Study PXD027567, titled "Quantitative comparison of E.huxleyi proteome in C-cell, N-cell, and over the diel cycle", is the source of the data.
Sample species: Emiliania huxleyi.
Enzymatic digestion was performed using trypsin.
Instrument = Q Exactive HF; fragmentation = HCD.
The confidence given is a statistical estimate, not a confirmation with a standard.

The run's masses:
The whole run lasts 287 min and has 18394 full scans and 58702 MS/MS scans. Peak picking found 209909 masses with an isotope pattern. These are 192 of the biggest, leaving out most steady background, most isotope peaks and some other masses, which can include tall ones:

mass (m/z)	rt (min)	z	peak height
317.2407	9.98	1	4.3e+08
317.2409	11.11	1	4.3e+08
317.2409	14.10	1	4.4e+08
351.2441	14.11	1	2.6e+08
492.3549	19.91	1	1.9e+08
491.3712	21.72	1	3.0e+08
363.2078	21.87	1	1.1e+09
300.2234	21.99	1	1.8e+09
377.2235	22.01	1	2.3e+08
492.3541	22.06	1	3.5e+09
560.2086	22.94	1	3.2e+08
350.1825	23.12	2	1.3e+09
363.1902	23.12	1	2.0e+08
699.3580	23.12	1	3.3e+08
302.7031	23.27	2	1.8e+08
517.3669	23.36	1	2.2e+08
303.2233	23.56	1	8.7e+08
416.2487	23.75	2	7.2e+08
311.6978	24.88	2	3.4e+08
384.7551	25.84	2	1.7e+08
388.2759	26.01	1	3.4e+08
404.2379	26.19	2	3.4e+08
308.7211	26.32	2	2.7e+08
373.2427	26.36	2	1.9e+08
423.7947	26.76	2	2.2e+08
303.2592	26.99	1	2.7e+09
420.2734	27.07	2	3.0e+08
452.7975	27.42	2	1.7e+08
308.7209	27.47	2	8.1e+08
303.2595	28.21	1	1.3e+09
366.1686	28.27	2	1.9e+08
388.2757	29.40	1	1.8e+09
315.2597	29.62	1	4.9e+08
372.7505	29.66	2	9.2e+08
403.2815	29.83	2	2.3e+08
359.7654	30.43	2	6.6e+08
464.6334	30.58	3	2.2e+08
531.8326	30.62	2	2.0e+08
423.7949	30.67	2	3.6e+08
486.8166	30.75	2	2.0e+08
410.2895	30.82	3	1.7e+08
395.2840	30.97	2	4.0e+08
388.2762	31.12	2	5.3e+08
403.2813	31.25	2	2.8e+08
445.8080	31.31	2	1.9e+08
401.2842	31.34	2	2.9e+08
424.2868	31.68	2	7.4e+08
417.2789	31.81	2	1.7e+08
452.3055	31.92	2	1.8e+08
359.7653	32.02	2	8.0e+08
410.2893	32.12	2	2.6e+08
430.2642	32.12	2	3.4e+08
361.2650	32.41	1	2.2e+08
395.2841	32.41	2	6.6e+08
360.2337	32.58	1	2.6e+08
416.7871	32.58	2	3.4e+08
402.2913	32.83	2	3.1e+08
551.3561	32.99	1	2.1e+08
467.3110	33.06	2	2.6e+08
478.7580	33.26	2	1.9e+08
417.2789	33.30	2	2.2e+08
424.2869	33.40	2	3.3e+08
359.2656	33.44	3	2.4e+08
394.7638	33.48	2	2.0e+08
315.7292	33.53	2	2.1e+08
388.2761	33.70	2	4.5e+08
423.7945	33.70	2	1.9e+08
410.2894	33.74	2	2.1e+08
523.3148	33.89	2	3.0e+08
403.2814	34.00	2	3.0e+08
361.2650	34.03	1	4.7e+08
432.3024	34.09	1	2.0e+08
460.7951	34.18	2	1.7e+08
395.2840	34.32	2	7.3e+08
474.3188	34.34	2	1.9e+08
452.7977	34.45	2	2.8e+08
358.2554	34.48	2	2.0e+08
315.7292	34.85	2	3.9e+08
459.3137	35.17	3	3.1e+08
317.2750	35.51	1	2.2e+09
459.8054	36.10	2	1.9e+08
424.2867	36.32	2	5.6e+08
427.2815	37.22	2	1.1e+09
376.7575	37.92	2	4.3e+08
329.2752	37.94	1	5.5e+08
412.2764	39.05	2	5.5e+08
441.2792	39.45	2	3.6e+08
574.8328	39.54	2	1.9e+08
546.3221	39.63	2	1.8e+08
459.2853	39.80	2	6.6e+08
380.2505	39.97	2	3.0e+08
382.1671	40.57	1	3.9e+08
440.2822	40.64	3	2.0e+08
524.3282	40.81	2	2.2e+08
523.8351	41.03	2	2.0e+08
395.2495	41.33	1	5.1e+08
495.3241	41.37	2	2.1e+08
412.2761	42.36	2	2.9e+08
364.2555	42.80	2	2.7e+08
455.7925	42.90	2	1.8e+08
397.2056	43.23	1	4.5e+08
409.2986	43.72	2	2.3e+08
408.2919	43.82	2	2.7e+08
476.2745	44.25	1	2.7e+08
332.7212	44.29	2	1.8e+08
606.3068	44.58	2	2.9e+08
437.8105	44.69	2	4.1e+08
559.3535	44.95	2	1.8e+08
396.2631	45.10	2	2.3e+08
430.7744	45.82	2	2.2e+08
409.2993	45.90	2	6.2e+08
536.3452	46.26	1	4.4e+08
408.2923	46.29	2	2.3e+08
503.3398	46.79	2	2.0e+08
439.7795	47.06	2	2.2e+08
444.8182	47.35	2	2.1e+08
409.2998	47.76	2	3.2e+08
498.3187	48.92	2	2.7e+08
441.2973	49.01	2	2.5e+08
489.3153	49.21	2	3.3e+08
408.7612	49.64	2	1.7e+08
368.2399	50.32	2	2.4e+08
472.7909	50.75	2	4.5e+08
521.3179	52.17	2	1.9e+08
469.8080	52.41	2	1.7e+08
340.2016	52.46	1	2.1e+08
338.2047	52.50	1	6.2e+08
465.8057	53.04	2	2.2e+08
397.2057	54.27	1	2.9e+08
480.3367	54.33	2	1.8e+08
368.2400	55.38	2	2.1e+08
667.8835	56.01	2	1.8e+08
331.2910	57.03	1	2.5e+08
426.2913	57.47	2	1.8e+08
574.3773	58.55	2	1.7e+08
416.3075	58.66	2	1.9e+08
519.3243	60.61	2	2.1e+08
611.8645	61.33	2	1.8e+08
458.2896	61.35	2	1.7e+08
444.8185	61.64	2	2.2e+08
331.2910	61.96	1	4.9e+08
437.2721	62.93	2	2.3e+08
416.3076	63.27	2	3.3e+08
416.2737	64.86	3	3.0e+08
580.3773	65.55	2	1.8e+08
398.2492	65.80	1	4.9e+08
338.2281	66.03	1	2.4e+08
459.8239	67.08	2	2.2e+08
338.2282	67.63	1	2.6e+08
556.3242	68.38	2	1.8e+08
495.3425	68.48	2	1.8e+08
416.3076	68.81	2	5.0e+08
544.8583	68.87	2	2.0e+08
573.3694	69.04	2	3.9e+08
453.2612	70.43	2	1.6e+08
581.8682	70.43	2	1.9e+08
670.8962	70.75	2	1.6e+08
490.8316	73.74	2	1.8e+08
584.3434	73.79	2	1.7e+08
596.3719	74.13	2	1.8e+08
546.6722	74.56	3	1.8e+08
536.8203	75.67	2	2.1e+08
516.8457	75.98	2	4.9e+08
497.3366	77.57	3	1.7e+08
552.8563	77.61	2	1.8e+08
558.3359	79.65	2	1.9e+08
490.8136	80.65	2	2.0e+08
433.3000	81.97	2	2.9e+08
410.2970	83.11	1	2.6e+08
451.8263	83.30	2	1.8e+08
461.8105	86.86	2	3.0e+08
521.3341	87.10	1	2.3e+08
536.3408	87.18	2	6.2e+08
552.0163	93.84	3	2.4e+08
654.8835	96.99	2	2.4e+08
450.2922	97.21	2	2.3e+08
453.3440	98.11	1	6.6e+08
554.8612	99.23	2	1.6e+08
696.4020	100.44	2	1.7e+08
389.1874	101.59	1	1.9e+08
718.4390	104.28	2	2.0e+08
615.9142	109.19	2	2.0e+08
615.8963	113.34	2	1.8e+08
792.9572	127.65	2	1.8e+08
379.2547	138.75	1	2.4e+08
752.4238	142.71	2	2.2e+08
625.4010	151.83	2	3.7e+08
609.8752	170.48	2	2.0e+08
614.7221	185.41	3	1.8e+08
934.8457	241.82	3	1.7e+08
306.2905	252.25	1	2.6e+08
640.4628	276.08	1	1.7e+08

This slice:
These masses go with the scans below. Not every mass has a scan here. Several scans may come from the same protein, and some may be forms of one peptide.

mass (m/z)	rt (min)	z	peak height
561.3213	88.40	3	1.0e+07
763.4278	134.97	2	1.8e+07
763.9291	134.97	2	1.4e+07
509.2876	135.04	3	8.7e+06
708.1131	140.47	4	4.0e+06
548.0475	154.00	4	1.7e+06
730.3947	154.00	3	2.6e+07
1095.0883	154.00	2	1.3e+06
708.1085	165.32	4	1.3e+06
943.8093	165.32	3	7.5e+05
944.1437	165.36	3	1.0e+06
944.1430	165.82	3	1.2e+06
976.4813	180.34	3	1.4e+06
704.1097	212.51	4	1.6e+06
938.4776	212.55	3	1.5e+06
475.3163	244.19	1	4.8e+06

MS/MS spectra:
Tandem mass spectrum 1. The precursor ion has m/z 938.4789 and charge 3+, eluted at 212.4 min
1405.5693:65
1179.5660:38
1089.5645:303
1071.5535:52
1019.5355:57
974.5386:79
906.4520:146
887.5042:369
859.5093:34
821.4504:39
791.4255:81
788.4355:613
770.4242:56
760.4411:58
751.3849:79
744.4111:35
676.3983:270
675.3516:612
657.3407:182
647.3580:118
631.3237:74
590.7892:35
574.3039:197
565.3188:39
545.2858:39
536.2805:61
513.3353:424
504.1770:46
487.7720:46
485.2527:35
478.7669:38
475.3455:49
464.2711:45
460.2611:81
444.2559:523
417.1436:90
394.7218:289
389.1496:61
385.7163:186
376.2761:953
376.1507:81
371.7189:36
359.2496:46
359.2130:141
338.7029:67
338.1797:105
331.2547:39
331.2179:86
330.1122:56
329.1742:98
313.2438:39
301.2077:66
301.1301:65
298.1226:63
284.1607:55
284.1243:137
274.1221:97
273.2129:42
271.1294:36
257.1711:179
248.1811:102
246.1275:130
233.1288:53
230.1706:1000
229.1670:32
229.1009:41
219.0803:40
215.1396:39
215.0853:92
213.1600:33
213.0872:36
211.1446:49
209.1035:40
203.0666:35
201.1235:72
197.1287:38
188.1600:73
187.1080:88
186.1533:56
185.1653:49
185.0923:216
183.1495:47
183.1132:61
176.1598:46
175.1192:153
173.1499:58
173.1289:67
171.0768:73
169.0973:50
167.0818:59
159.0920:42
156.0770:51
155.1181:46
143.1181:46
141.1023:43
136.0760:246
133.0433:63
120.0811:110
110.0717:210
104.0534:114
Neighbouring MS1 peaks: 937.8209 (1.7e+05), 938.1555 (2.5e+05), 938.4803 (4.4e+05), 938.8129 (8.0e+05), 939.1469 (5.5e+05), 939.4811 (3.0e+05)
Potential peptides:
- [+229.1629]-ETNTLVSDMTTVIC[+57.0215]LDDYHK[+229.1629] (0.99)
Source protein: Phosphoribulokinase, chloroplastic (EMIHUDRAFT_432636, R1E1E6)
Matched peaks: 104.0534: imm. M, 110.0717: imm. H, 133.0433: imm. C(cam), 136.0760: imm. Y, 169.0973: internal VS-H2O, 173.1289: internal TV-CO, 183.1132: internal TV-H2O, 185.1653: internal LV-CO, 187.1080: internal VS, 197.1287: internal TL-H2O, 201.1235: internal TV, 203.0666: internal SD, 213.1600: internal LV, 215.1396: internal TL, 230.1706: cleaved tag, 246.1275: internal IC[+57.0215]-CO, 257.1711: y2^2, 274.1221: internal IC[+57.0215], 301.1301: internal YH, 331.2179: a1, 338.7029: y3^2, 359.2130: b1, 359.2496: y1-NH3, 376.2761: y1, 389.1496: internal C[+57.0215]LD, 460.2611: b2, 504.1770: internal C[+57.0215]LDD, 513.3353: y2, 574.3039: b3, 647.3580: a4, 657.3407: b4-H2O, 675.3516: b4, 676.3983: y3, 760.4411: a5, 770.4242: b5-H2O, 788.4355: b5, 791.4255: y4, 859.5093: a6, 887.5042: b6, 906.4520: y5, 974.5386: b7, 1019.5355: y6, 1071.5535: b8-H2O, 1089.5645: b8, 1179.5660: y7

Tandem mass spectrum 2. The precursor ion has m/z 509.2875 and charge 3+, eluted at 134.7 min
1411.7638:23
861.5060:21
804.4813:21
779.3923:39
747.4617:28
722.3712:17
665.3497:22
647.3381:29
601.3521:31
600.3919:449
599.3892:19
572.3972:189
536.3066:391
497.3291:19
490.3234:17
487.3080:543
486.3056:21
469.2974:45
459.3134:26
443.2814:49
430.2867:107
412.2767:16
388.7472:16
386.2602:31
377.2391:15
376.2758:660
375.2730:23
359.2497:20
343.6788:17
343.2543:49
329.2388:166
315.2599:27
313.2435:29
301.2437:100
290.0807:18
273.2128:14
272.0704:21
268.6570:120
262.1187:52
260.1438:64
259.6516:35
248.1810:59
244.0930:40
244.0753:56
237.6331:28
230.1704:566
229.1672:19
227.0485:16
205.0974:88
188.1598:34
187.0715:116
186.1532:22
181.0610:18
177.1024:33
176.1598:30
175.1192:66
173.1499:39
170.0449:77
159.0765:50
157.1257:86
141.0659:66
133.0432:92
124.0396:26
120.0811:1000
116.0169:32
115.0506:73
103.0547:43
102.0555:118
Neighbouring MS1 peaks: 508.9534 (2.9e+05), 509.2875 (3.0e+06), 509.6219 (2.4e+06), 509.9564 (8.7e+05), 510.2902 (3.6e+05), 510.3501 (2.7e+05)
Potential peptides:
- [+229.1629]-VTGIFGGEC[+57.0215]K[+229.1629] (0.99)
Source protein: Phosphoribulokinase, chloroplastic (EMIHUDRAFT_432636, R1E1E6)
Matched peaks: 102.0555: imm. E, 115.0506: internal GG, 120.0811: imm. F, 133.0432: imm. C(cam), 141.0659: internal TG-H2O, 159.0765: internal TG, 177.1024: internal FG-CO, 187.0715: internal GE, 205.0974: internal FG, 230.1704: cleaved tag, 244.0930: internal GGE, 260.1438: y2-NH3^2, 262.1187: internal FGG, 268.6570: y2^2, 272.0704: internal EC[+57.0215]-H2O, 290.0807: internal EC[+57.0215], 301.2437: a1, 329.2388: b1, 359.2497: y1-NH3, 376.2758: y1, 412.2767: b2-H2O, 430.2867: b2, 459.3134: a3, 469.2974: b3-H2O, 487.3080: b3, 536.3066: y2, 572.3972: a4, 600.3919: b4, 647.3381: y3-H2O, 665.3497: y3, 722.3712: y4, 747.4617: b5, 779.3923: y5, 804.4813: b6, 861.5060: b7

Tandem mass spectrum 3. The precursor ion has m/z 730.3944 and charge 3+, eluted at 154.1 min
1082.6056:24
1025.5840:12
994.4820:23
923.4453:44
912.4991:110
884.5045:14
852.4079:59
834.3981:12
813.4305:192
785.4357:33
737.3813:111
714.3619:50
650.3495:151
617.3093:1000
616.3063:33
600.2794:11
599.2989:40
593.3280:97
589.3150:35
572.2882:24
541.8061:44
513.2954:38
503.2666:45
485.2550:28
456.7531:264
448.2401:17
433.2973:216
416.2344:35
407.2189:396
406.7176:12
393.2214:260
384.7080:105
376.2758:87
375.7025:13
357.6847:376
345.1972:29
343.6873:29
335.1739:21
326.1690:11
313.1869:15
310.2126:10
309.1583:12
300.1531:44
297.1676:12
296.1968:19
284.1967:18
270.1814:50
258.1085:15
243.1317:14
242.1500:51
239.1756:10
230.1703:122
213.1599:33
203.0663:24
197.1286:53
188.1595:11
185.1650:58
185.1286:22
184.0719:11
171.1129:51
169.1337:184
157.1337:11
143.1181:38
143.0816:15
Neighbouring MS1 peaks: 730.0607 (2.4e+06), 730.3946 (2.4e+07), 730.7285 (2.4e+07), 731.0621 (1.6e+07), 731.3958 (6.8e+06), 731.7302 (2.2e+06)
Potential peptides:
- [+229.1629]-DASNPVVIGLAADSGC[+57.0215]GK[+229.1629] (0.99)
Source protein: Phosphoribulokinase, chloroplastic (EMIHUDRAFT_432636, R1E1E6)
Matched peaks: 143.0816: internal AA, 143.1181: internal IG-CO, 157.1337: internal LA-CO, 169.1337: internal PV-CO, 171.1129: internal IG, 185.1286: internal LA, 185.1650: internal VI-CO, 197.1286: internal PV, 203.0663: internal DS, 213.1599: internal VI, 230.1703: cleaved tag, 242.1500: internal GLA, 258.1085: internal AAD, 270.1814: internal VIG, 284.1967: internal IGL, 296.1968: internal PVV, 297.1676: y3^2, 313.1869: internal GLAA, 345.1972: b1, 376.2758: y1, 416.2344: b2, 433.2973: y2, 485.2550: b3-H2O, 503.2666: b3, 589.3150: a4, 593.3280: y3, 599.2989: b4-H2O, 600.2794: b4-NH3, 617.3093: b4, 650.3495: y4, 714.3619: b5, 737.3813: y5, 785.4357: a6, 813.4305: b6, 834.3981: y6-H2O, 852.4079: y6, 884.5045: a7, 912.4991: b7, 923.4453: y7, 994.4820: y8, 1025.5840: b8, 1082.6056: b9

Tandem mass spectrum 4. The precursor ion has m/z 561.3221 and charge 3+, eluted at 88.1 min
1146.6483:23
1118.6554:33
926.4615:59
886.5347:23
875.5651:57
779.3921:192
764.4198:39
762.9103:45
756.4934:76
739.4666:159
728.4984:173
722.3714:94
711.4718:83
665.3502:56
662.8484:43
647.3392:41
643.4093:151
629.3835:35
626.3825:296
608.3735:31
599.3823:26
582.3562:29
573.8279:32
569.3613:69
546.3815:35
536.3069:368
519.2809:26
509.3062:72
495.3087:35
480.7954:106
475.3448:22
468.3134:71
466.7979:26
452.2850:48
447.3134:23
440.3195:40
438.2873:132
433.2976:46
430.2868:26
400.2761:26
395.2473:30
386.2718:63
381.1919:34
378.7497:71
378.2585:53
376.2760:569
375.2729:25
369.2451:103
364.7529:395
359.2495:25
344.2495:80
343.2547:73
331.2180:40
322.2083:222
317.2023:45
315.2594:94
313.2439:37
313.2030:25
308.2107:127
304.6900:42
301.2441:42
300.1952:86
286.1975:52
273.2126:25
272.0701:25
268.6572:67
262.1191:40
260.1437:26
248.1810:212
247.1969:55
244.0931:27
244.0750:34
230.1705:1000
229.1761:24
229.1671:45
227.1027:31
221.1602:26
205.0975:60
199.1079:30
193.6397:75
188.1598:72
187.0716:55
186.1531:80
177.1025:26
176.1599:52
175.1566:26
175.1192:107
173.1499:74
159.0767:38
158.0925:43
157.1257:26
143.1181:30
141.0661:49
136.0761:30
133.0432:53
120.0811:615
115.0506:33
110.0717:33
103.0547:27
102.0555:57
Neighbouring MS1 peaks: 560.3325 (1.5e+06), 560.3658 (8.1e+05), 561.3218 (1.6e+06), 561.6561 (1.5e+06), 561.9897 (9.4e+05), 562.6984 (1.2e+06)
Relative to scan 2, the neutral mass is about 156.10 Da heavier. Recurring here: that scan's y1, y2, y2^2, y3, y4 and y5. Moved by the same mass: scan 2's b3 to 643.4093 (b4 here), b4 to 756.4934 (b5 here).
Potential peptides:
- [+229.1629]-RVTGIFGGEC[+57.0215]K[+229.1629] (0.99)
Source protein: Phosphoribulokinase, chloroplastic (EMIHUDRAFT_432636, R1E1E6)
Matched peaks: 102.0555: imm. E, 115.0506: internal GG, 120.0811: imm. F, 133.0432: imm. C(cam), 141.0661: internal TG-H2O, 159.0767: internal TG, 177.1025: internal FG-CO, 187.0716: internal GE, 193.6397: b1^2, 205.0975: internal FG, 230.1705: cleaved tag, 244.0931: internal GGE, 260.1437: y2-NH3^2, 262.1191: internal FGG, 268.6572: y2^2, 313.2030: b4-H2O^2, 322.2083: b4^2, 359.2495: y1-NH3, 376.2760: y1, 378.7497: b5^2, 381.1919: y5-H2O^2, 386.2718: b1, 452.2850: b6^2, 468.3134: b2-NH3, 480.7954: b7^2, 509.3062: b8^2, 519.2809: y2-NH3, 536.3069: y2, 569.3613: b3-NH3, 573.8279: b9^2, 626.3825: b4-NH3, 643.4093: b4, 647.3392: y3-H2O, 665.3502: y3, 722.3714: y4, 728.4984: a5, 739.4666: b5-NH3, 756.4934: b5, 779.3921: y5, 886.5347: b6-NH3, 926.4615: y6, 1118.6554: a9, 1146.6483: b9

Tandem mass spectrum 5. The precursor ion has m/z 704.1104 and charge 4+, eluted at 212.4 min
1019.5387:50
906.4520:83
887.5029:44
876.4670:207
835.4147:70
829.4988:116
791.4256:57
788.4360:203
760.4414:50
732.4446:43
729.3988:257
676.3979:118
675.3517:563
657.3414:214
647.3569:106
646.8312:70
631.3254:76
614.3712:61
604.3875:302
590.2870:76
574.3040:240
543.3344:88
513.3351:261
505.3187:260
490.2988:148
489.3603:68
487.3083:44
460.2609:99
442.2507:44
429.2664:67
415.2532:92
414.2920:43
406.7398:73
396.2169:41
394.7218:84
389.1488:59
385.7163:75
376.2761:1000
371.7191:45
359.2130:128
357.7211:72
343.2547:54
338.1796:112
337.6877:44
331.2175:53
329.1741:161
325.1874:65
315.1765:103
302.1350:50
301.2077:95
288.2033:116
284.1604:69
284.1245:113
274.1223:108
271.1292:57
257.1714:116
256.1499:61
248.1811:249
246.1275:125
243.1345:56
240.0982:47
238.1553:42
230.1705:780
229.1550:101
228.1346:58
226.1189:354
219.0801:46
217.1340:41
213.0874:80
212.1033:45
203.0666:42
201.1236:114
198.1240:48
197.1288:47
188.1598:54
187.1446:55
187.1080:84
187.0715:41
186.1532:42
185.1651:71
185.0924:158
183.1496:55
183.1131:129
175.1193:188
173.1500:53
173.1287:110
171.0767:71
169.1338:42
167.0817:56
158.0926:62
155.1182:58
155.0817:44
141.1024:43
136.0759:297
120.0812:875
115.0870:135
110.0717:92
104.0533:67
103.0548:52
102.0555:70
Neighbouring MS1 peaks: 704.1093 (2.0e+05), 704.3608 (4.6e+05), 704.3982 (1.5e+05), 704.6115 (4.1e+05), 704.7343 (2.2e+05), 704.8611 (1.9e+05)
The same neutral mass as scan 1, in a different charge state and at about the same time. The peaks in common include that scan's b6, y1, y2, y2^2, y3, y4, y5 and y6.
Potential peptides:
- [+229.1629]-ETNTLVSDMTTVIC[+57.0215]LDDYHK[+229.1629] (0.99)
Source protein: Phosphoribulokinase, chloroplastic (EMIHUDRAFT_432636, R1E1E6)
Matched peaks: 102.0555: imm. E, 104.0533: imm. M, 110.0717: imm. H, 136.0759: imm. Y, 230.1705: cleaved tag, 257.1714: y2^2, 284.1245: internal VSD-H2O, 302.1350: internal VSD, 331.2175: a1, 359.2130: b1, 376.2761: y1, 389.1488: internal C[+57.0215]LD, 396.2169: y4^2, 415.2532: internal TTVI, 442.2507: b2-H2O, 460.2609: b2, 513.3351: y2, 574.3040: b3, 590.2870: y7^2, 646.8312: y8^2, 647.3569: a4, 657.3414: b4-H2O, 675.3517: b4, 676.3979: y3, 760.4414: a5, 788.4360: b5, 791.4256: y4, 887.5029: b6, 906.4520: y5, 1019.5387: y6

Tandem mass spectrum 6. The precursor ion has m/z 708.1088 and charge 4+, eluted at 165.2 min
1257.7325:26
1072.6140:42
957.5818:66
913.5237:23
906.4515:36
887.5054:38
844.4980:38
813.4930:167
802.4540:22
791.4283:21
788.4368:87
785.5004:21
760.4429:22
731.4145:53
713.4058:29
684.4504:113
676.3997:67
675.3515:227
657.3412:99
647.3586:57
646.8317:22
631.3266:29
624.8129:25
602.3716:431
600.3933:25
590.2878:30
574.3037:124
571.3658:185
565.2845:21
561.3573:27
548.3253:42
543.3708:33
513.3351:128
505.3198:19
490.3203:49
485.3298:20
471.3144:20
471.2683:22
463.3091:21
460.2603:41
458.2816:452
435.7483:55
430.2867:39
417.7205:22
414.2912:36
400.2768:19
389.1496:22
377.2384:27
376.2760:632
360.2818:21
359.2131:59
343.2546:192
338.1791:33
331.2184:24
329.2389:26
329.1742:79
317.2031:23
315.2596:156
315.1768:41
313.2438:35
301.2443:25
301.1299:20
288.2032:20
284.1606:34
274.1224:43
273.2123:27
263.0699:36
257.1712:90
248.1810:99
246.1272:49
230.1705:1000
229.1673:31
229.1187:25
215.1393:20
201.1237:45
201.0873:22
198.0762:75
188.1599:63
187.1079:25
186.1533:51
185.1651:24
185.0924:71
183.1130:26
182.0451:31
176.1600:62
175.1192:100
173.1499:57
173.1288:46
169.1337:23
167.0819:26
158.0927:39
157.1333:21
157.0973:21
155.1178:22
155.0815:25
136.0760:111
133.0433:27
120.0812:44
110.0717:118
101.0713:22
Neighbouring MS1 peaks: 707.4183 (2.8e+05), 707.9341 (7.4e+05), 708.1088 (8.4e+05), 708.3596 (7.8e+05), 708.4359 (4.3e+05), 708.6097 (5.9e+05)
Compared with scan 1, the neutral mass is about 15.99 Da heavier. The peaks in common include scan 1's b5, b6, y1, y2, y2^2, y3, y4 and y5.
Potential peptides:
- [+229.1629]-ETNTLVSDM[+15.9949]TTVIC[+57.0215]LDDYHK[+229.1629] (0.99)
Source protein: Phosphoribulokinase, chloroplastic (EMIHUDRAFT_432636, R1E1E6)
Matched peaks: 110.0717: imm. H, 133.0433: imm. C(cam), 136.0760: imm. Y, 230.1705: cleaved tag, 257.1712: y2^2, 331.2184: a1, 359.2131: b1, 376.2760: y1, 389.1496: internal C[+57.0215]LD, 460.2603: b2, 513.3351: y2, 574.3037: b3, 590.2878: y7^2, 646.8317: y8^2, 647.3586: a4, 657.3412: b4-H2O, 675.3515: b4, 676.3997: y3, 760.4429: a5, 788.4368: b5, 791.4283: y4, 887.5054: b6, 906.4515: y5

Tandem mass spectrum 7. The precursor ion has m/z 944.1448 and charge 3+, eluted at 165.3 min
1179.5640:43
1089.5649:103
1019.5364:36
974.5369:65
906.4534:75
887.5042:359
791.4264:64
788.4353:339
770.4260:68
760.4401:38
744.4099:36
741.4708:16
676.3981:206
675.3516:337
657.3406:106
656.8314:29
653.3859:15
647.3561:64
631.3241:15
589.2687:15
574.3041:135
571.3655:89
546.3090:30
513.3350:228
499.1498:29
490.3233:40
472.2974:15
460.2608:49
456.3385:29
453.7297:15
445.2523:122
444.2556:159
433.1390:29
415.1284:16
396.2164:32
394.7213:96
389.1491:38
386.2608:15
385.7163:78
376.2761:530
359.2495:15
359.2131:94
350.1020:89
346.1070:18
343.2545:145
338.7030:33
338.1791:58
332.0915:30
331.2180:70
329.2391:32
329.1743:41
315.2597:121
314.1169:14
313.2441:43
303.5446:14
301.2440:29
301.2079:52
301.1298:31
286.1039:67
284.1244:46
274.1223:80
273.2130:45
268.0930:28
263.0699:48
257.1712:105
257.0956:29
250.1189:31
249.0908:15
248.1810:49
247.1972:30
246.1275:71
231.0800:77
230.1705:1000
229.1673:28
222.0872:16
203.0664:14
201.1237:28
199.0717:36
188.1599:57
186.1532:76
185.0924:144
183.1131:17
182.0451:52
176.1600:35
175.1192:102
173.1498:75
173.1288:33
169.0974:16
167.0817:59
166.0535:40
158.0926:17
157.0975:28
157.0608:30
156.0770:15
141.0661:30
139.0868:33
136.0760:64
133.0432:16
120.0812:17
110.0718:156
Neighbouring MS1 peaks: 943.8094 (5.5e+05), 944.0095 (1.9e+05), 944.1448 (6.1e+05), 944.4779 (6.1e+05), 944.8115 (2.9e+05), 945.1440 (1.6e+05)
Potential peptides:
- [+229.1629]-ETNTLVSDM[+15.9949]TTVIC[+57.0215]LDDYHK[+229.1629] via the M+1 peak (0.99)
Source protein: Phosphoribulokinase, chloroplastic (EMIHUDRAFT_432636, R1E1E6)
Matched peaks: 110.0718: imm. H, 133.0432: imm. C(cam), 136.0760: imm. Y, 173.1288: internal TV-CO, 183.1131: internal TV-H2O, 201.1237: internal TV, 203.0664: internal SD, 230.1705: cleaved tag, 231.0800: internal M[+15.9949]T-H2O, 246.1275: internal IC[+57.0215]-CO, 249.0908: internal M[+15.9949]T, 257.1712: y2^2, 263.0699: internal DM[+15.9949], 274.1223: internal IC[+57.0215], 301.1298: internal YH, 331.2180: a1, 332.0915: internal SDM[+15.9949]-H2O, 338.7030: y3^2, 350.1020: internal SDM[+15.9949], 359.2131: b1, 359.2495: y1-NH3, 376.2761: y1, 389.1491: internal C[+57.0215]LD, 396.2164: y4^2, 453.7297: y5^2, 460.2608: b2, 513.3350: y2, 546.3090: a3, 574.3041: b3, 647.3561: a4, 657.3406: b4-H2O, 675.3516: b4, 676.3981: y3, 760.4401: a5, 770.4260: b5-H2O, 788.4353: b5, 791.4264: y4, 887.5042: b6, 906.4534: y5, 974.5369: b7, 1019.5364: y6, 1089.5649: b8, 1179.5640: y7

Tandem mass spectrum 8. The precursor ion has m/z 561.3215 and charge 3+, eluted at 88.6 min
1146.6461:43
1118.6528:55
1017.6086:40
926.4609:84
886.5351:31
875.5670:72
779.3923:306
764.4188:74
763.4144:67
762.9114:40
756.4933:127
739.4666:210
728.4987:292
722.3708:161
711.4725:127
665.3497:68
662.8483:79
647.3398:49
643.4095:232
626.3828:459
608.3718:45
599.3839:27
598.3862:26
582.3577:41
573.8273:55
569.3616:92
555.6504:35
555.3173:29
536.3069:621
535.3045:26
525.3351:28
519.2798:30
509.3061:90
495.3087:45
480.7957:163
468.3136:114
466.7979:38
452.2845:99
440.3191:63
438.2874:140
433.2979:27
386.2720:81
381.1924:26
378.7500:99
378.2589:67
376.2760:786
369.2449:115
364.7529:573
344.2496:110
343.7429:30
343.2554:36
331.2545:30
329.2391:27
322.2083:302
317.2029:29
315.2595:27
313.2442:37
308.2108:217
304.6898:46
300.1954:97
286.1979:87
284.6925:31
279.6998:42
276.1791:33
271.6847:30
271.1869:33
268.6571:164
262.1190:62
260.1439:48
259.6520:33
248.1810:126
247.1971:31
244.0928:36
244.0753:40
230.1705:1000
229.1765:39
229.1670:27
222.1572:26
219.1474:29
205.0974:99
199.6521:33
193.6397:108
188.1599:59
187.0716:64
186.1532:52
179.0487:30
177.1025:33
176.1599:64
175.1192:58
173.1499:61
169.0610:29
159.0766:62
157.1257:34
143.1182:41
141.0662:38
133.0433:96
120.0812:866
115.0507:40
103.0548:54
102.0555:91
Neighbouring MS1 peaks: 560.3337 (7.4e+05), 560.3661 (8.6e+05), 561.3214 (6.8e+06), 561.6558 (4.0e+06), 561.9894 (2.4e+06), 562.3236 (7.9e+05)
Same precursor as scan 4. Recurring here: scan 4's b9^2, y1, y2, y2^2, y3, y4, y5 and y6.
Potential peptides:
- [+229.1629]-RVTGIFGGEC[+57.0215]K[+229.1629] (0.99)
Source protein: Phosphoribulokinase, chloroplastic (EMIHUDRAFT_432636, R1E1E6)
Matched peaks: 102.0555: imm. E, 115.0507: internal GG, 120.0812: imm. F, 133.0433: imm. C(cam), 141.0662: internal TG-H2O, 159.0766: internal TG, 169.0610: internal GE-H2O, 177.1025: internal FG-CO, 187.0716: internal GE, 193.6397: b1^2, 205.0974: internal FG, 230.1705: cleaved tag, 244.0928: internal GGE, 260.1439: y2-NH3^2, 262.1190: internal FGG, 268.6571: y2^2, 284.6925: b3-H2O^2, 322.2083: b4^2, 376.2760: y1, 378.7500: b5^2, 381.1924: y5-H2O^2, 386.2720: b1, 452.2845: b6^2, 468.3136: b2-NH3, 480.7957: b7^2, 509.3061: b8^2, 519.2798: y2-NH3, 536.3069: y2, 555.3173: p-H2O^3, 555.6504: p-NH3^3, 569.3616: b3-NH3, 573.8273: b9^2, 626.3828: b4-NH3, 643.4095: b4, 647.3398: y3-H2O, 665.3497: y3, 722.3708: y4, 728.4987: a5, 739.4666: b5-NH3, 756.4933: b5, 779.3923: y5, 886.5351: b6-NH3, 926.4609: y6, 1017.6086: b8, 1118.6528: a9, 1146.6461: b9

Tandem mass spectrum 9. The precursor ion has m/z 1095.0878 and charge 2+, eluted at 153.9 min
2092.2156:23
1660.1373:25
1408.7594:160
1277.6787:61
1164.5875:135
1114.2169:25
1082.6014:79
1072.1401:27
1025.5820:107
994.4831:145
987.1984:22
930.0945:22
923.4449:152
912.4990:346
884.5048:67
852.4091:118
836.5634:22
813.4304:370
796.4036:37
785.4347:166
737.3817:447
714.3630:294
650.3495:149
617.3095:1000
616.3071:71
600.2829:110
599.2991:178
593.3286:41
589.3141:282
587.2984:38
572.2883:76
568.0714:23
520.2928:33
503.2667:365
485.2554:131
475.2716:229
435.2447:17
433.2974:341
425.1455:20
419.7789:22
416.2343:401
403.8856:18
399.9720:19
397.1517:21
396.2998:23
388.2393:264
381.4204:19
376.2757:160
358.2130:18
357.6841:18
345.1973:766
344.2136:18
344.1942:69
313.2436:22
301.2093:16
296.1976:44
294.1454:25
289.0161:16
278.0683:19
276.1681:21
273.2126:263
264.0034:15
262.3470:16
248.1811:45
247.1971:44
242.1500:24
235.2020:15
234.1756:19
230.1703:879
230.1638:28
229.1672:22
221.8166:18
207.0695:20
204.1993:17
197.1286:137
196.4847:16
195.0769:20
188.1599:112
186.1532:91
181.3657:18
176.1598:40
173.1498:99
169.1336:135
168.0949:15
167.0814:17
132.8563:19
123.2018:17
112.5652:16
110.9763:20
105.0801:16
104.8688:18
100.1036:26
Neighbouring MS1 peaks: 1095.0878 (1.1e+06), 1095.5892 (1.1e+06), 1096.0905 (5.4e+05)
The same neutral mass as scan 3, at another charge and at about the same time. Shared peaks include scan 3's y1, y2, y3, y4, y5, y6, y7 and y8.
Potential peptides:
- [+229.1629]-DASNPVVIGLAADSGC[+57.0215]GK[+229.1629] (0.99)
Source protein: Phosphoribulokinase, chloroplastic (EMIHUDRAFT_432636, R1E1E6)
Matched peaks: 169.1336: internal PV-CO, 197.1286: internal PV, 230.1703: cleaved tag, 242.1500: internal GLA, 296.1976: internal PVV, 345.1973: b1, 376.2757: y1, 388.2393: a2, 416.2343: b2, 433.2974: y2, 475.2716: a3, 485.2554: b3-H2O, 503.2667: b3, 589.3141: a4, 593.3286: y3, 599.2991: b4-H2O, 600.2829: b4-NH3, 617.3095: b4, 650.3495: y4, 714.3630: b5, 737.3817: y5, 785.4347: a6, 796.4036: b6-NH3, 813.4304: b6, 852.4091: y6, 884.5048: a7, 912.4990: b7, 923.4449: y7, 994.4831: y8, 1025.5820: b8, 1082.6014: b9, 1164.5875: y10, 1277.6787: y11

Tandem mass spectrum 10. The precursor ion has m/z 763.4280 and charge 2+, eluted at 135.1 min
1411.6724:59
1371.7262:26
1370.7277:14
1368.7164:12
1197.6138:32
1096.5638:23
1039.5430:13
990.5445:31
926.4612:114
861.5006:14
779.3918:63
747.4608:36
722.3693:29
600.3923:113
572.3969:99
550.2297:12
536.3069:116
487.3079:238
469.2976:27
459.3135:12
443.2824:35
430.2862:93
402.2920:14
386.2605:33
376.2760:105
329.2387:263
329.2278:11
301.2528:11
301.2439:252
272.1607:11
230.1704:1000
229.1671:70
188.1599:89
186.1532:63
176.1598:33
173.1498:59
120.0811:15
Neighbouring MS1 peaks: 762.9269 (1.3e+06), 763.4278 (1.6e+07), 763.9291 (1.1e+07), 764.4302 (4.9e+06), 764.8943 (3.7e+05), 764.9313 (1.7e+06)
Same neutral mass as scan 2, in a different charge state and at about the same time. Recurring here: scan 2's b3, b4, b5, b7, y1, y2, y4 and y5.
Potential peptides:
- [+229.1629]-VTGIFGGEC[+57.0215]K[+229.1629] (0.99)
Source protein: Phosphoribulokinase, chloroplastic (EMIHUDRAFT_432636, R1E1E6)
Matched peaks: 120.0811: imm. F, 230.1704: cleaved tag, 272.1607: internal TGI, 301.2439: a1, 329.2387: b1, 376.2760: y1, 402.2920: a2, 430.2862: b2, 459.3135: a3, 469.2976: b3-H2O, 487.3079: b3, 536.3069: y2, 572.3969: a4, 600.3923: b4, 722.3693: y4, 747.4608: b5, 779.3918: y5, 861.5006: b7, 926.4612: y6, 990.5445: b8, 1039.5430: y7, 1096.5638: y8, 1197.6138: y9

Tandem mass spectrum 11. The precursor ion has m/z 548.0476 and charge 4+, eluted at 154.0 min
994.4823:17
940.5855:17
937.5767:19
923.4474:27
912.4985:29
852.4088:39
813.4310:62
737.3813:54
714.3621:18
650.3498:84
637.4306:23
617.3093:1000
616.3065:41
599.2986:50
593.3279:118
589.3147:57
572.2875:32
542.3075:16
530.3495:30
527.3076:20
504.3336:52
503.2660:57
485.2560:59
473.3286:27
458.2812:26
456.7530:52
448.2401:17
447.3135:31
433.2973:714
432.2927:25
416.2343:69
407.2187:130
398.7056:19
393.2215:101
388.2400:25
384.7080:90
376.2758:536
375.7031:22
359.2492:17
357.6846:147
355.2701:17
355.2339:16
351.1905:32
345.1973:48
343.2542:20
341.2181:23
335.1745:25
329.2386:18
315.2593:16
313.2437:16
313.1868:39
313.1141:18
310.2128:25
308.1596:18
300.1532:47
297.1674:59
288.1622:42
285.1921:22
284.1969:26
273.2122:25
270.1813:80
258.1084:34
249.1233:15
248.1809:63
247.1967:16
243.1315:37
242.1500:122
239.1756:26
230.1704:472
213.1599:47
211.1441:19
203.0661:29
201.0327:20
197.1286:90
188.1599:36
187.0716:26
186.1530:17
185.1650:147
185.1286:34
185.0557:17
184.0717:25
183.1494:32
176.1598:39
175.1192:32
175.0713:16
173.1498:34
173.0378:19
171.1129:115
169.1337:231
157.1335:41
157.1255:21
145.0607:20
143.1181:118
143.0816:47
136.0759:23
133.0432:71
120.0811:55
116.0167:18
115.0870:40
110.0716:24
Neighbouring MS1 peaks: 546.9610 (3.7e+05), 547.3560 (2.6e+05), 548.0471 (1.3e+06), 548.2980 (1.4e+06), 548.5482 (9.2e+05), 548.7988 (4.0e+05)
The same neutral mass as scan 3, at another charge and at about the same time. The peaks in common include scan 3's y2, y3, y3^2, y4, y5, y6, y7 and y8.
Potential peptides:
- [+229.1629]-DASNPVVIGLAADSGC[+57.0215]GK[+229.1629] (0.99)
Source protein: Phosphoribulokinase, chloroplastic (EMIHUDRAFT_432636, R1E1E6)
Matched peaks: 115.0870: internal AA-CO, 133.0432: imm. C(cam), 143.0816: internal AA, 143.1181: internal IG-CO, 145.0607: internal SG, 157.1335: internal LA-CO, 169.1337: internal PV-CO, 171.1129: internal IG, 175.0713: internal DS-CO, 185.0557: internal DS-H2O, 185.1286: internal LA, 185.1650: internal VI-CO, 187.0716: internal AD, 197.1286: internal PV, 203.0661: internal DS, 213.1599: internal VI, 230.1704: cleaved tag, 242.1500: internal GLA, 258.1084: internal AAD, 270.1813: internal VIG, 284.1969: internal IGL, 297.1674: y3^2, 313.1868: internal GLAA, 345.1973: b1, 355.2339: internal IGLA, 359.2492: y1-NH3, 376.2758: y1, 388.2400: a2, 416.2343: b2, 433.2973: y2, 485.2560: b3-H2O, 503.2660: b3, 589.3147: a4, 593.3279: y3, 599.2986: b4-H2O, 617.3093: b4, 650.3498: y4, 714.3621: b5, 737.3813: y5, 813.4310: b6, 852.4088: y6, 912.4985: b7, 923.4474: y7, 994.4823: y8

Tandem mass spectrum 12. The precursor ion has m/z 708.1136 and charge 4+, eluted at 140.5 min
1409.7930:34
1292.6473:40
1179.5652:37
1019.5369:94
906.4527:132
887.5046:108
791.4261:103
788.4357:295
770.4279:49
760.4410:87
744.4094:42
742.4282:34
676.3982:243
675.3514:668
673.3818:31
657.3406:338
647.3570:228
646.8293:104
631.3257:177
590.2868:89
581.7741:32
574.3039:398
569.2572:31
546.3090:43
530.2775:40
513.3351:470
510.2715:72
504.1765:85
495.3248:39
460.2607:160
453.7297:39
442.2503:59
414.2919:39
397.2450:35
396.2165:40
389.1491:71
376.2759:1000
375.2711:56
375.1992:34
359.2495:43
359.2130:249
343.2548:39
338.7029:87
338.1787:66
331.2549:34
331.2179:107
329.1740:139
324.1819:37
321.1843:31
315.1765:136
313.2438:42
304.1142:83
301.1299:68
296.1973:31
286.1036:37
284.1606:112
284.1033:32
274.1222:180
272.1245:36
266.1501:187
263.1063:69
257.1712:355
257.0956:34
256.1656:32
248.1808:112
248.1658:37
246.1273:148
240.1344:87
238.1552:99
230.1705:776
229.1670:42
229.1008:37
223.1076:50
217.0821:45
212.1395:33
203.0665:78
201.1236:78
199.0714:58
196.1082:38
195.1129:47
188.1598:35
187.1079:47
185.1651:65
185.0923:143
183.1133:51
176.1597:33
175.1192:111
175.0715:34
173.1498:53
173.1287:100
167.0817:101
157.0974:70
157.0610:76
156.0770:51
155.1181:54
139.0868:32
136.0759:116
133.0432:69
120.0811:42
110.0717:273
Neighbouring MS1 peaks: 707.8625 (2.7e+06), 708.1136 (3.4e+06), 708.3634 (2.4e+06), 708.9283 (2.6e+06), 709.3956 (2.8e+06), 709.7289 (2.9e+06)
The same precursor as scan 6, but 25 min earlier. The peaks in common include that scan's y1, y2, y2^2, y3, y4, y5, y7^2 and y8^2.
Potential peptides:
- [+229.1629]-ETNTLVSDM[+15.9949]TTVIC[+57.0215]LDDYHK[+229.1629] (0.90)
Source protein: Phosphoribulokinase, chloroplastic (EMIHUDRAFT_432636, R1E1E6)
Matched peaks: 110.0717: imm. H, 133.0432: imm. C(cam), 136.0759: imm. Y, 173.1287: internal TV-CO, 175.0715: internal SD-CO, 183.1133: internal TV-H2O, 187.1079: internal VS, 201.1236: internal TV, 203.0665: internal SD, 230.1705: cleaved tag, 246.1273: internal IC[+57.0215]-CO, 257.1712: y2^2, 274.1222: internal IC[+57.0215], 301.1299: internal YH, 331.2179: a1, 338.7029: y3^2, 359.2130: b1, 359.2495: y1-NH3, 376.2759: y1, 389.1491: internal C[+57.0215]LD, 396.2165: y4^2, 442.2503: b2-H2O, 453.7297: y5^2, 460.2607: b2, 495.3248: y2-H2O, 504.1765: internal C[+57.0215]LDD, 510.2715: y6^2, 513.3351: y2, 546.3090: a3, 574.3039: b3, 581.7741: y7-NH3^2, 590.2868: y7^2, 646.8293: y8^2, 647.3570: a4, 657.3406: b4-H2O, 675.3514: b4, 676.3982: y3, 760.4410: a5, 770.4279: b5-H2O, 788.4357: b5, 791.4261: y4, 887.5046: b6, 906.4527: y5, 1019.5369: y6, 1179.5652: y7, 1292.6473: y8

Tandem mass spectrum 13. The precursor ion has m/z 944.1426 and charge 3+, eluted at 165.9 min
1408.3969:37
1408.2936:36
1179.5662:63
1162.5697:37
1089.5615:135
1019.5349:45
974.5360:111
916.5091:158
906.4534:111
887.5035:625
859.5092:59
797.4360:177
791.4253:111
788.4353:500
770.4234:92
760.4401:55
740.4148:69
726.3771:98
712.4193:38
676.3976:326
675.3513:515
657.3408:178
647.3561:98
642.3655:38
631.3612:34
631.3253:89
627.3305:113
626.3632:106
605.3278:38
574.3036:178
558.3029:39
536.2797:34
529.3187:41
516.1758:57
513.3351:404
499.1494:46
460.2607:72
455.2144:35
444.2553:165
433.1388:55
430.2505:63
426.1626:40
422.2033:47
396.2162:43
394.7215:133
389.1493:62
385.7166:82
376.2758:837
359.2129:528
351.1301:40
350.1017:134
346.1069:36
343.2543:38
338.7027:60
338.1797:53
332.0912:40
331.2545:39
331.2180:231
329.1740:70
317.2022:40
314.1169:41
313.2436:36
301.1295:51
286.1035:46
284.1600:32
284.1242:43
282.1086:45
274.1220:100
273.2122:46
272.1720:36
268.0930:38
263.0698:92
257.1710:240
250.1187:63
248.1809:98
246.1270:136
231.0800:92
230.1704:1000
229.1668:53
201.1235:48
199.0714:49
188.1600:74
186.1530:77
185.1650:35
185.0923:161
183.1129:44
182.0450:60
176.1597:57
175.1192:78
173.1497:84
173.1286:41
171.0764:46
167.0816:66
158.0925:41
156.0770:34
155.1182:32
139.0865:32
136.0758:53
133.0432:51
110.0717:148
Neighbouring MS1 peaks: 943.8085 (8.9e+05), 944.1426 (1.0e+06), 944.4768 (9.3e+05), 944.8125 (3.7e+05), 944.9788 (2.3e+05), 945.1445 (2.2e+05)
Potential peptides:
- [+229.1629]-ETNTLVSDM[+15.9949]TTVIC[+57.0215]LDDYHK[+229.1629] via the M+1 peak (0.99)
Source protein: Phosphoribulokinase, chloroplastic (EMIHUDRAFT_432636, R1E1E6)
Matched peaks: 110.0717: imm. H, 133.0432: imm. C(cam), 136.0758: imm. Y, 173.1286: internal TV-CO, 183.1129: internal TV-H2O, 201.1235: internal TV, 230.1704: cleaved tag, 246.1270: internal IC[+57.0215]-CO, 257.1710: y2^2, 263.0698: internal DM[+15.9949], 274.1220: internal IC[+57.0215], 301.1295: internal YH, 331.2180: a1, 332.0912: internal SDM[+15.9949]-H2O, 338.7027: y3^2, 350.1017: internal SDM[+15.9949], 359.2129: b1, 376.2758: y1, 389.1493: internal C[+57.0215]LD, 396.2162: y4^2, 460.2607: b2, 513.3351: y2, 574.3036: b3, 647.3561: a4, 657.3408: b4-H2O, 675.3513: b4, 676.3976: y3, 760.4401: a5, 770.4234: b5-H2O, 788.4353: b5, 791.4253: y4, 859.5092: a6, 887.5035: b6, 906.4534: y5, 974.5360: b7, 1019.5349: y6, 1089.5615: b8, 1179.5662: y7

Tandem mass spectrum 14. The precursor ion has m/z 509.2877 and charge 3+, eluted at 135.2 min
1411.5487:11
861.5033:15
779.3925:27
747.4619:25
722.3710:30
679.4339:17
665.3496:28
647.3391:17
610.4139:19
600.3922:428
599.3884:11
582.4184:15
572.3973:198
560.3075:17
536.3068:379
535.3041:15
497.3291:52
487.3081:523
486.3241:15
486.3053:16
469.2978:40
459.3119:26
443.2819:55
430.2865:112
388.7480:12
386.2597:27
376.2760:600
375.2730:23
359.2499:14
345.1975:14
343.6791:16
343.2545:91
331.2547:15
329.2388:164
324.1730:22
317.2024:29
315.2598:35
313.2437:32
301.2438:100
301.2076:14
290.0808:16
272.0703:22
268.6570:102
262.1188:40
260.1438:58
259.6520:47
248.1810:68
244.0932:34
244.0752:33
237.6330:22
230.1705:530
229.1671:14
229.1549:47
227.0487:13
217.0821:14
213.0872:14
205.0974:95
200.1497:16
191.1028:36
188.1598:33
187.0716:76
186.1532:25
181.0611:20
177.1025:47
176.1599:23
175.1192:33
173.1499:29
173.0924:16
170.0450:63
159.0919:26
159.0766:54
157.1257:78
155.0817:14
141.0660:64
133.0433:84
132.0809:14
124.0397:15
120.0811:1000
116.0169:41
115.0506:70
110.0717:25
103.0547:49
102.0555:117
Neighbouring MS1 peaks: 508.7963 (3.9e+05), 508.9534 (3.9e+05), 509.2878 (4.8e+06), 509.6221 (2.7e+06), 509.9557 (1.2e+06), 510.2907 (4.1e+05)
The same neutral mass as scan 10, at another charge and at about the same time. The peaks in common include scan 10's b3, b4, b5, b7, y1, y2, y4 and y5.
Potential peptides:
- [+229.1629]-VTGIFGGEC[+57.0215]K[+229.1629] (0.99)
Source protein: Phosphoribulokinase, chloroplastic (EMIHUDRAFT_432636, R1E1E6)
Matched peaks: 102.0555: imm. E, 115.0506: internal GG, 120.0811: imm. F, 133.0433: imm. C(cam), 141.0660: internal TG-H2O, 159.0766: internal TG, 177.1025: internal FG-CO, 187.0716: internal GE, 205.0974: internal FG, 230.1705: cleaved tag, 244.0932: internal GGE, 260.1438: y2-NH3^2, 262.1188: internal FGG, 268.6570: y2^2, 272.0703: internal EC[+57.0215]-H2O, 290.0808: internal EC[+57.0215], 301.2438: a1, 324.1730: y3-H2O^2, 329.2388: b1, 359.2499: y1-NH3, 376.2760: y1, 430.2865: b2, 459.3119: a3, 469.2978: b3-H2O, 487.3081: b3, 536.3068: y2, 572.3973: a4, 600.3922: b4, 647.3391: y3-H2O, 665.3496: y3, 722.3710: y4, 747.4619: b5, 779.3925: y5, 861.5033: b7

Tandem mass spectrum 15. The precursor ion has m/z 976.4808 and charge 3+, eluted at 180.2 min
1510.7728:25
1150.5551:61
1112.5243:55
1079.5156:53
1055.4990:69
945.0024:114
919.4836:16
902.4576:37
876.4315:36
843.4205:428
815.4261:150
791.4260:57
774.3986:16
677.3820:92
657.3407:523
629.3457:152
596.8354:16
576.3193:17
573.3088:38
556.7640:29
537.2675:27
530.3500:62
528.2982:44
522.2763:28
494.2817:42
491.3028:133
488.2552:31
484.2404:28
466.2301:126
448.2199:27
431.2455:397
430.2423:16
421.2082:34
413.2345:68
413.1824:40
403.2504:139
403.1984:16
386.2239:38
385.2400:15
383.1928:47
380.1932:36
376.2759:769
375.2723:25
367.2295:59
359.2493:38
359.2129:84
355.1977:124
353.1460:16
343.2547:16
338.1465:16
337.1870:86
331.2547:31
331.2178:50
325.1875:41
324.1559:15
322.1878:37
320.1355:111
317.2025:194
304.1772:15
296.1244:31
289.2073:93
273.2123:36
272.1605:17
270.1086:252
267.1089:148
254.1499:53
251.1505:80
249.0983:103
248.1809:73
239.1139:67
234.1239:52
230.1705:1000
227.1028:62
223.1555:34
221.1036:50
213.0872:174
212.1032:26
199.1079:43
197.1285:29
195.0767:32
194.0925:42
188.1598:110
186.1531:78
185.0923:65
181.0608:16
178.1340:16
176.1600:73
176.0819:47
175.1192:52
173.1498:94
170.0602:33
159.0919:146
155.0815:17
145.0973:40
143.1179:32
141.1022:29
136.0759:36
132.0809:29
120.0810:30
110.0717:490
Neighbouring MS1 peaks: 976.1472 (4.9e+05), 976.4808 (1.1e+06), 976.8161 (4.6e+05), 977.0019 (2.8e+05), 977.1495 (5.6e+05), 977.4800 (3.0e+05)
Potential peptides:
- [+229.1629]-SNPEWPDGITALHEAC[+57.0215]QNWDK[+229.1629] via the M+1 peak (0.99)
Source protein: Phosphoribulokinase, chloroplastic (EMIHUDRAFT_432636, R1E1E6)
Matched peaks: 110.0717: imm. H, 159.0919: imm. W, 185.0923: internal PD-CO, 199.1079: internal PE-CO, 212.1032: internal NP, 213.0872: internal PD, 223.1555: internal LH-CO, 227.1028: internal PE, 230.1705: cleaved tag, 239.1139: internal HE-CO, 249.0983: internal HE-H2O, 251.1505: internal LH, 254.1499: internal GIT-H2O, 267.1089: internal HE, 270.1086: internal PDG, 272.1605: internal GIT, 289.2073: a1, 317.2025: b1, 320.1355: internal HEA-H2O, 322.1878: internal ALH, 338.1465: internal HEA, 359.2493: y1-NH3, 376.2759: y1, 380.1932: internal LHE, 383.1928: internal PDGI, 403.2504: a2, 413.1824: internal PEW, 413.2345: b2-H2O, 431.2455: b2, 484.2404: internal PDGIT, 491.3028: y2, 528.2982: b3, 629.3457: a4, 657.3407: b4, 677.3820: y3, 774.3986: y4-NH3, 791.4260: y4, 815.4261: a5, 843.4205: b5, 902.4576: y5-NH3, 919.4836: y5, 1055.4990: b7, 1079.5156: y6, 1112.5243: b8, 1150.5551: y7, 1510.7728: b12

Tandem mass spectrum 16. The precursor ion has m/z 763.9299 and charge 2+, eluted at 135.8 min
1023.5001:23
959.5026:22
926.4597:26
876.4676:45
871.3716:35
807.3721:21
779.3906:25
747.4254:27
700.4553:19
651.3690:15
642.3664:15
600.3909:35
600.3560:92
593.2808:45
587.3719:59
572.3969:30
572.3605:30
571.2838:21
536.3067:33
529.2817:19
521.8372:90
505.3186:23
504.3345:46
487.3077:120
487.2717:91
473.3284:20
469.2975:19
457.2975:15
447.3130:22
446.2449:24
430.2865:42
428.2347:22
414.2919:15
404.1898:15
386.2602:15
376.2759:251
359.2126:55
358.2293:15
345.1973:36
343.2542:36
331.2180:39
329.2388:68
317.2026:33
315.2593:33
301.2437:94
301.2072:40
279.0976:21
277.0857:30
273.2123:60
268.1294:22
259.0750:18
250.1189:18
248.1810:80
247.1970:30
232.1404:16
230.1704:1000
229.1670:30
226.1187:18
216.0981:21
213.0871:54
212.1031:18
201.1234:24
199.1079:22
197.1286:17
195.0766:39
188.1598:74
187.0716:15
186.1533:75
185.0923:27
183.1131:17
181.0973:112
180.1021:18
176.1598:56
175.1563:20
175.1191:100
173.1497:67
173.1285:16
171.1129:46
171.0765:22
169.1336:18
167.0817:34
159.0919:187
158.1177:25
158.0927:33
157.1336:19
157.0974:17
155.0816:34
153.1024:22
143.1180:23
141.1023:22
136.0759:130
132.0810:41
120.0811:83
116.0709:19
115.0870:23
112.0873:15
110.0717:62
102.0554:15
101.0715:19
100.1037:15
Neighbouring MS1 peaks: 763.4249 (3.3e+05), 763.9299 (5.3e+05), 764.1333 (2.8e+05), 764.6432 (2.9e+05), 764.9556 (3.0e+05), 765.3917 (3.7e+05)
Potential peptides:
- [+229.1629]-VTGIFGGEC[+57.0215]K[+229.1629] via the M+1 peak (0.99)
Source protein: Phosphoribulokinase, chloroplastic (EMIHUDRAFT_432636, R1E1E6)
Matched peaks: 102.0554: imm. E, 120.0811: imm. F, 230.1704: cleaved tag, 301.2437: a1, 329.2388: b1, 376.2759: y1, 430.2865: b2, 469.2975: b3-H2O, 487.3077: b3, 536.3067: y2, 572.3969: a4, 600.3909: b4, 779.3906: y5, 926.4597: y6

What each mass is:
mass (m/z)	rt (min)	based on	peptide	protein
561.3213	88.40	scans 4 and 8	[+229.1629]-RVTGIFGGEC[+57.0215]K[+229.1629]	Phosphoribulokinase, chloroplastic (R1E1E6)
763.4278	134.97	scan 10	[+229.1629]-VTGIFGGEC[+57.0215]K[+229.1629]	Phosphoribulokinase, chloroplastic (R1E1E6)
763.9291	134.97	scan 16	[+229.1629]-VTGIFGGEC[+57.0215]K[+229.1629] via the M+1 peak	Phosphoribulokinase, chloroplastic (R1E1E6)
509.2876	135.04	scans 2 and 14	[+229.1629]-VTGIFGGEC[+57.0215]K[+229.1629]	Phosphoribulokinase, chloroplastic (R1E1E6)
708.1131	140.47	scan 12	[+229.1629]-ETNTLVSDM[+15.9949]TTVIC[+57.0215]LDDYHK[+229.1629]	Phosphoribulokinase, chloroplastic (R1E1E6)
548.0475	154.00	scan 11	[+229.1629]-DASNPVVIGLAADSGC[+57.0215]GK[+229.1629]	Phosphoribulokinase, chloroplastic (R1E1E6)
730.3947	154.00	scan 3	[+229.1629]-DASNPVVIGLAADSGC[+57.0215]GK[+229.1629]	Phosphoribulokinase, chloroplastic (R1E1E6)
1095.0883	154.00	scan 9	[+229.1629]-DASNPVVIGLAADSGC[+57.0215]GK[+229.1629]	Phosphoribulokinase, chloroplastic (R1E1E6)
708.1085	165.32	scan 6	[+229.1629]-ETNTLVSDM[+15.9949]TTVIC[+57.0215]LDDYHK[+229.1629]	Phosphoribulokinase, chloroplastic (R1E1E6)
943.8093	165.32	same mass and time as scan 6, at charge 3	[+229.1629]-ETNTLVSDM[+15.9949]TTVIC[+57.0215]LDDYHK[+229.1629]	Phosphoribulokinase, chloroplastic (R1E1E6)
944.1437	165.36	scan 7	[+229.1629]-ETNTLVSDM[+15.9949]TTVIC[+57.0215]LDDYHK[+229.1629] via the M+1 peak	Phosphoribulokinase, chloroplastic (R1E1E6)
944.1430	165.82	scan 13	[+229.1629]-ETNTLVSDM[+15.9949]TTVIC[+57.0215]LDDYHK[+229.1629] via the M+1 peak	Phosphoribulokinase, chloroplastic (R1E1E6)
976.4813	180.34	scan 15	[+229.1629]-SNPEWPDGITALHEAC[+57.0215]QNWDK[+229.1629] via the M+1 peak	Phosphoribulokinase, chloroplastic (R1E1E6)
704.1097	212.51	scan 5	[+229.1629]-ETNTLVSDMTTVIC[+57.0215]LDDYHK[+229.1629]	Phosphoribulokinase, chloroplastic (R1E1E6)
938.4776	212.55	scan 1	[+229.1629]-ETNTLVSDMTTVIC[+57.0215]LDDYHK[+229.1629]	Phosphoribulokinase, chloroplastic (R1E1E6)
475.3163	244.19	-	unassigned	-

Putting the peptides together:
- Scans 1, 2, 3, 4, 5, 6, 7, 8, 9, 10, 11, 12, 13, 14, 15 and 16: 5 peptides of Phosphoribulokinase, chloroplastic (EMIHUDRAFT_432636, R1E1E6). These scans cover residues 32-49, 55-65, 72-91 and 99-119 of its 373 residues.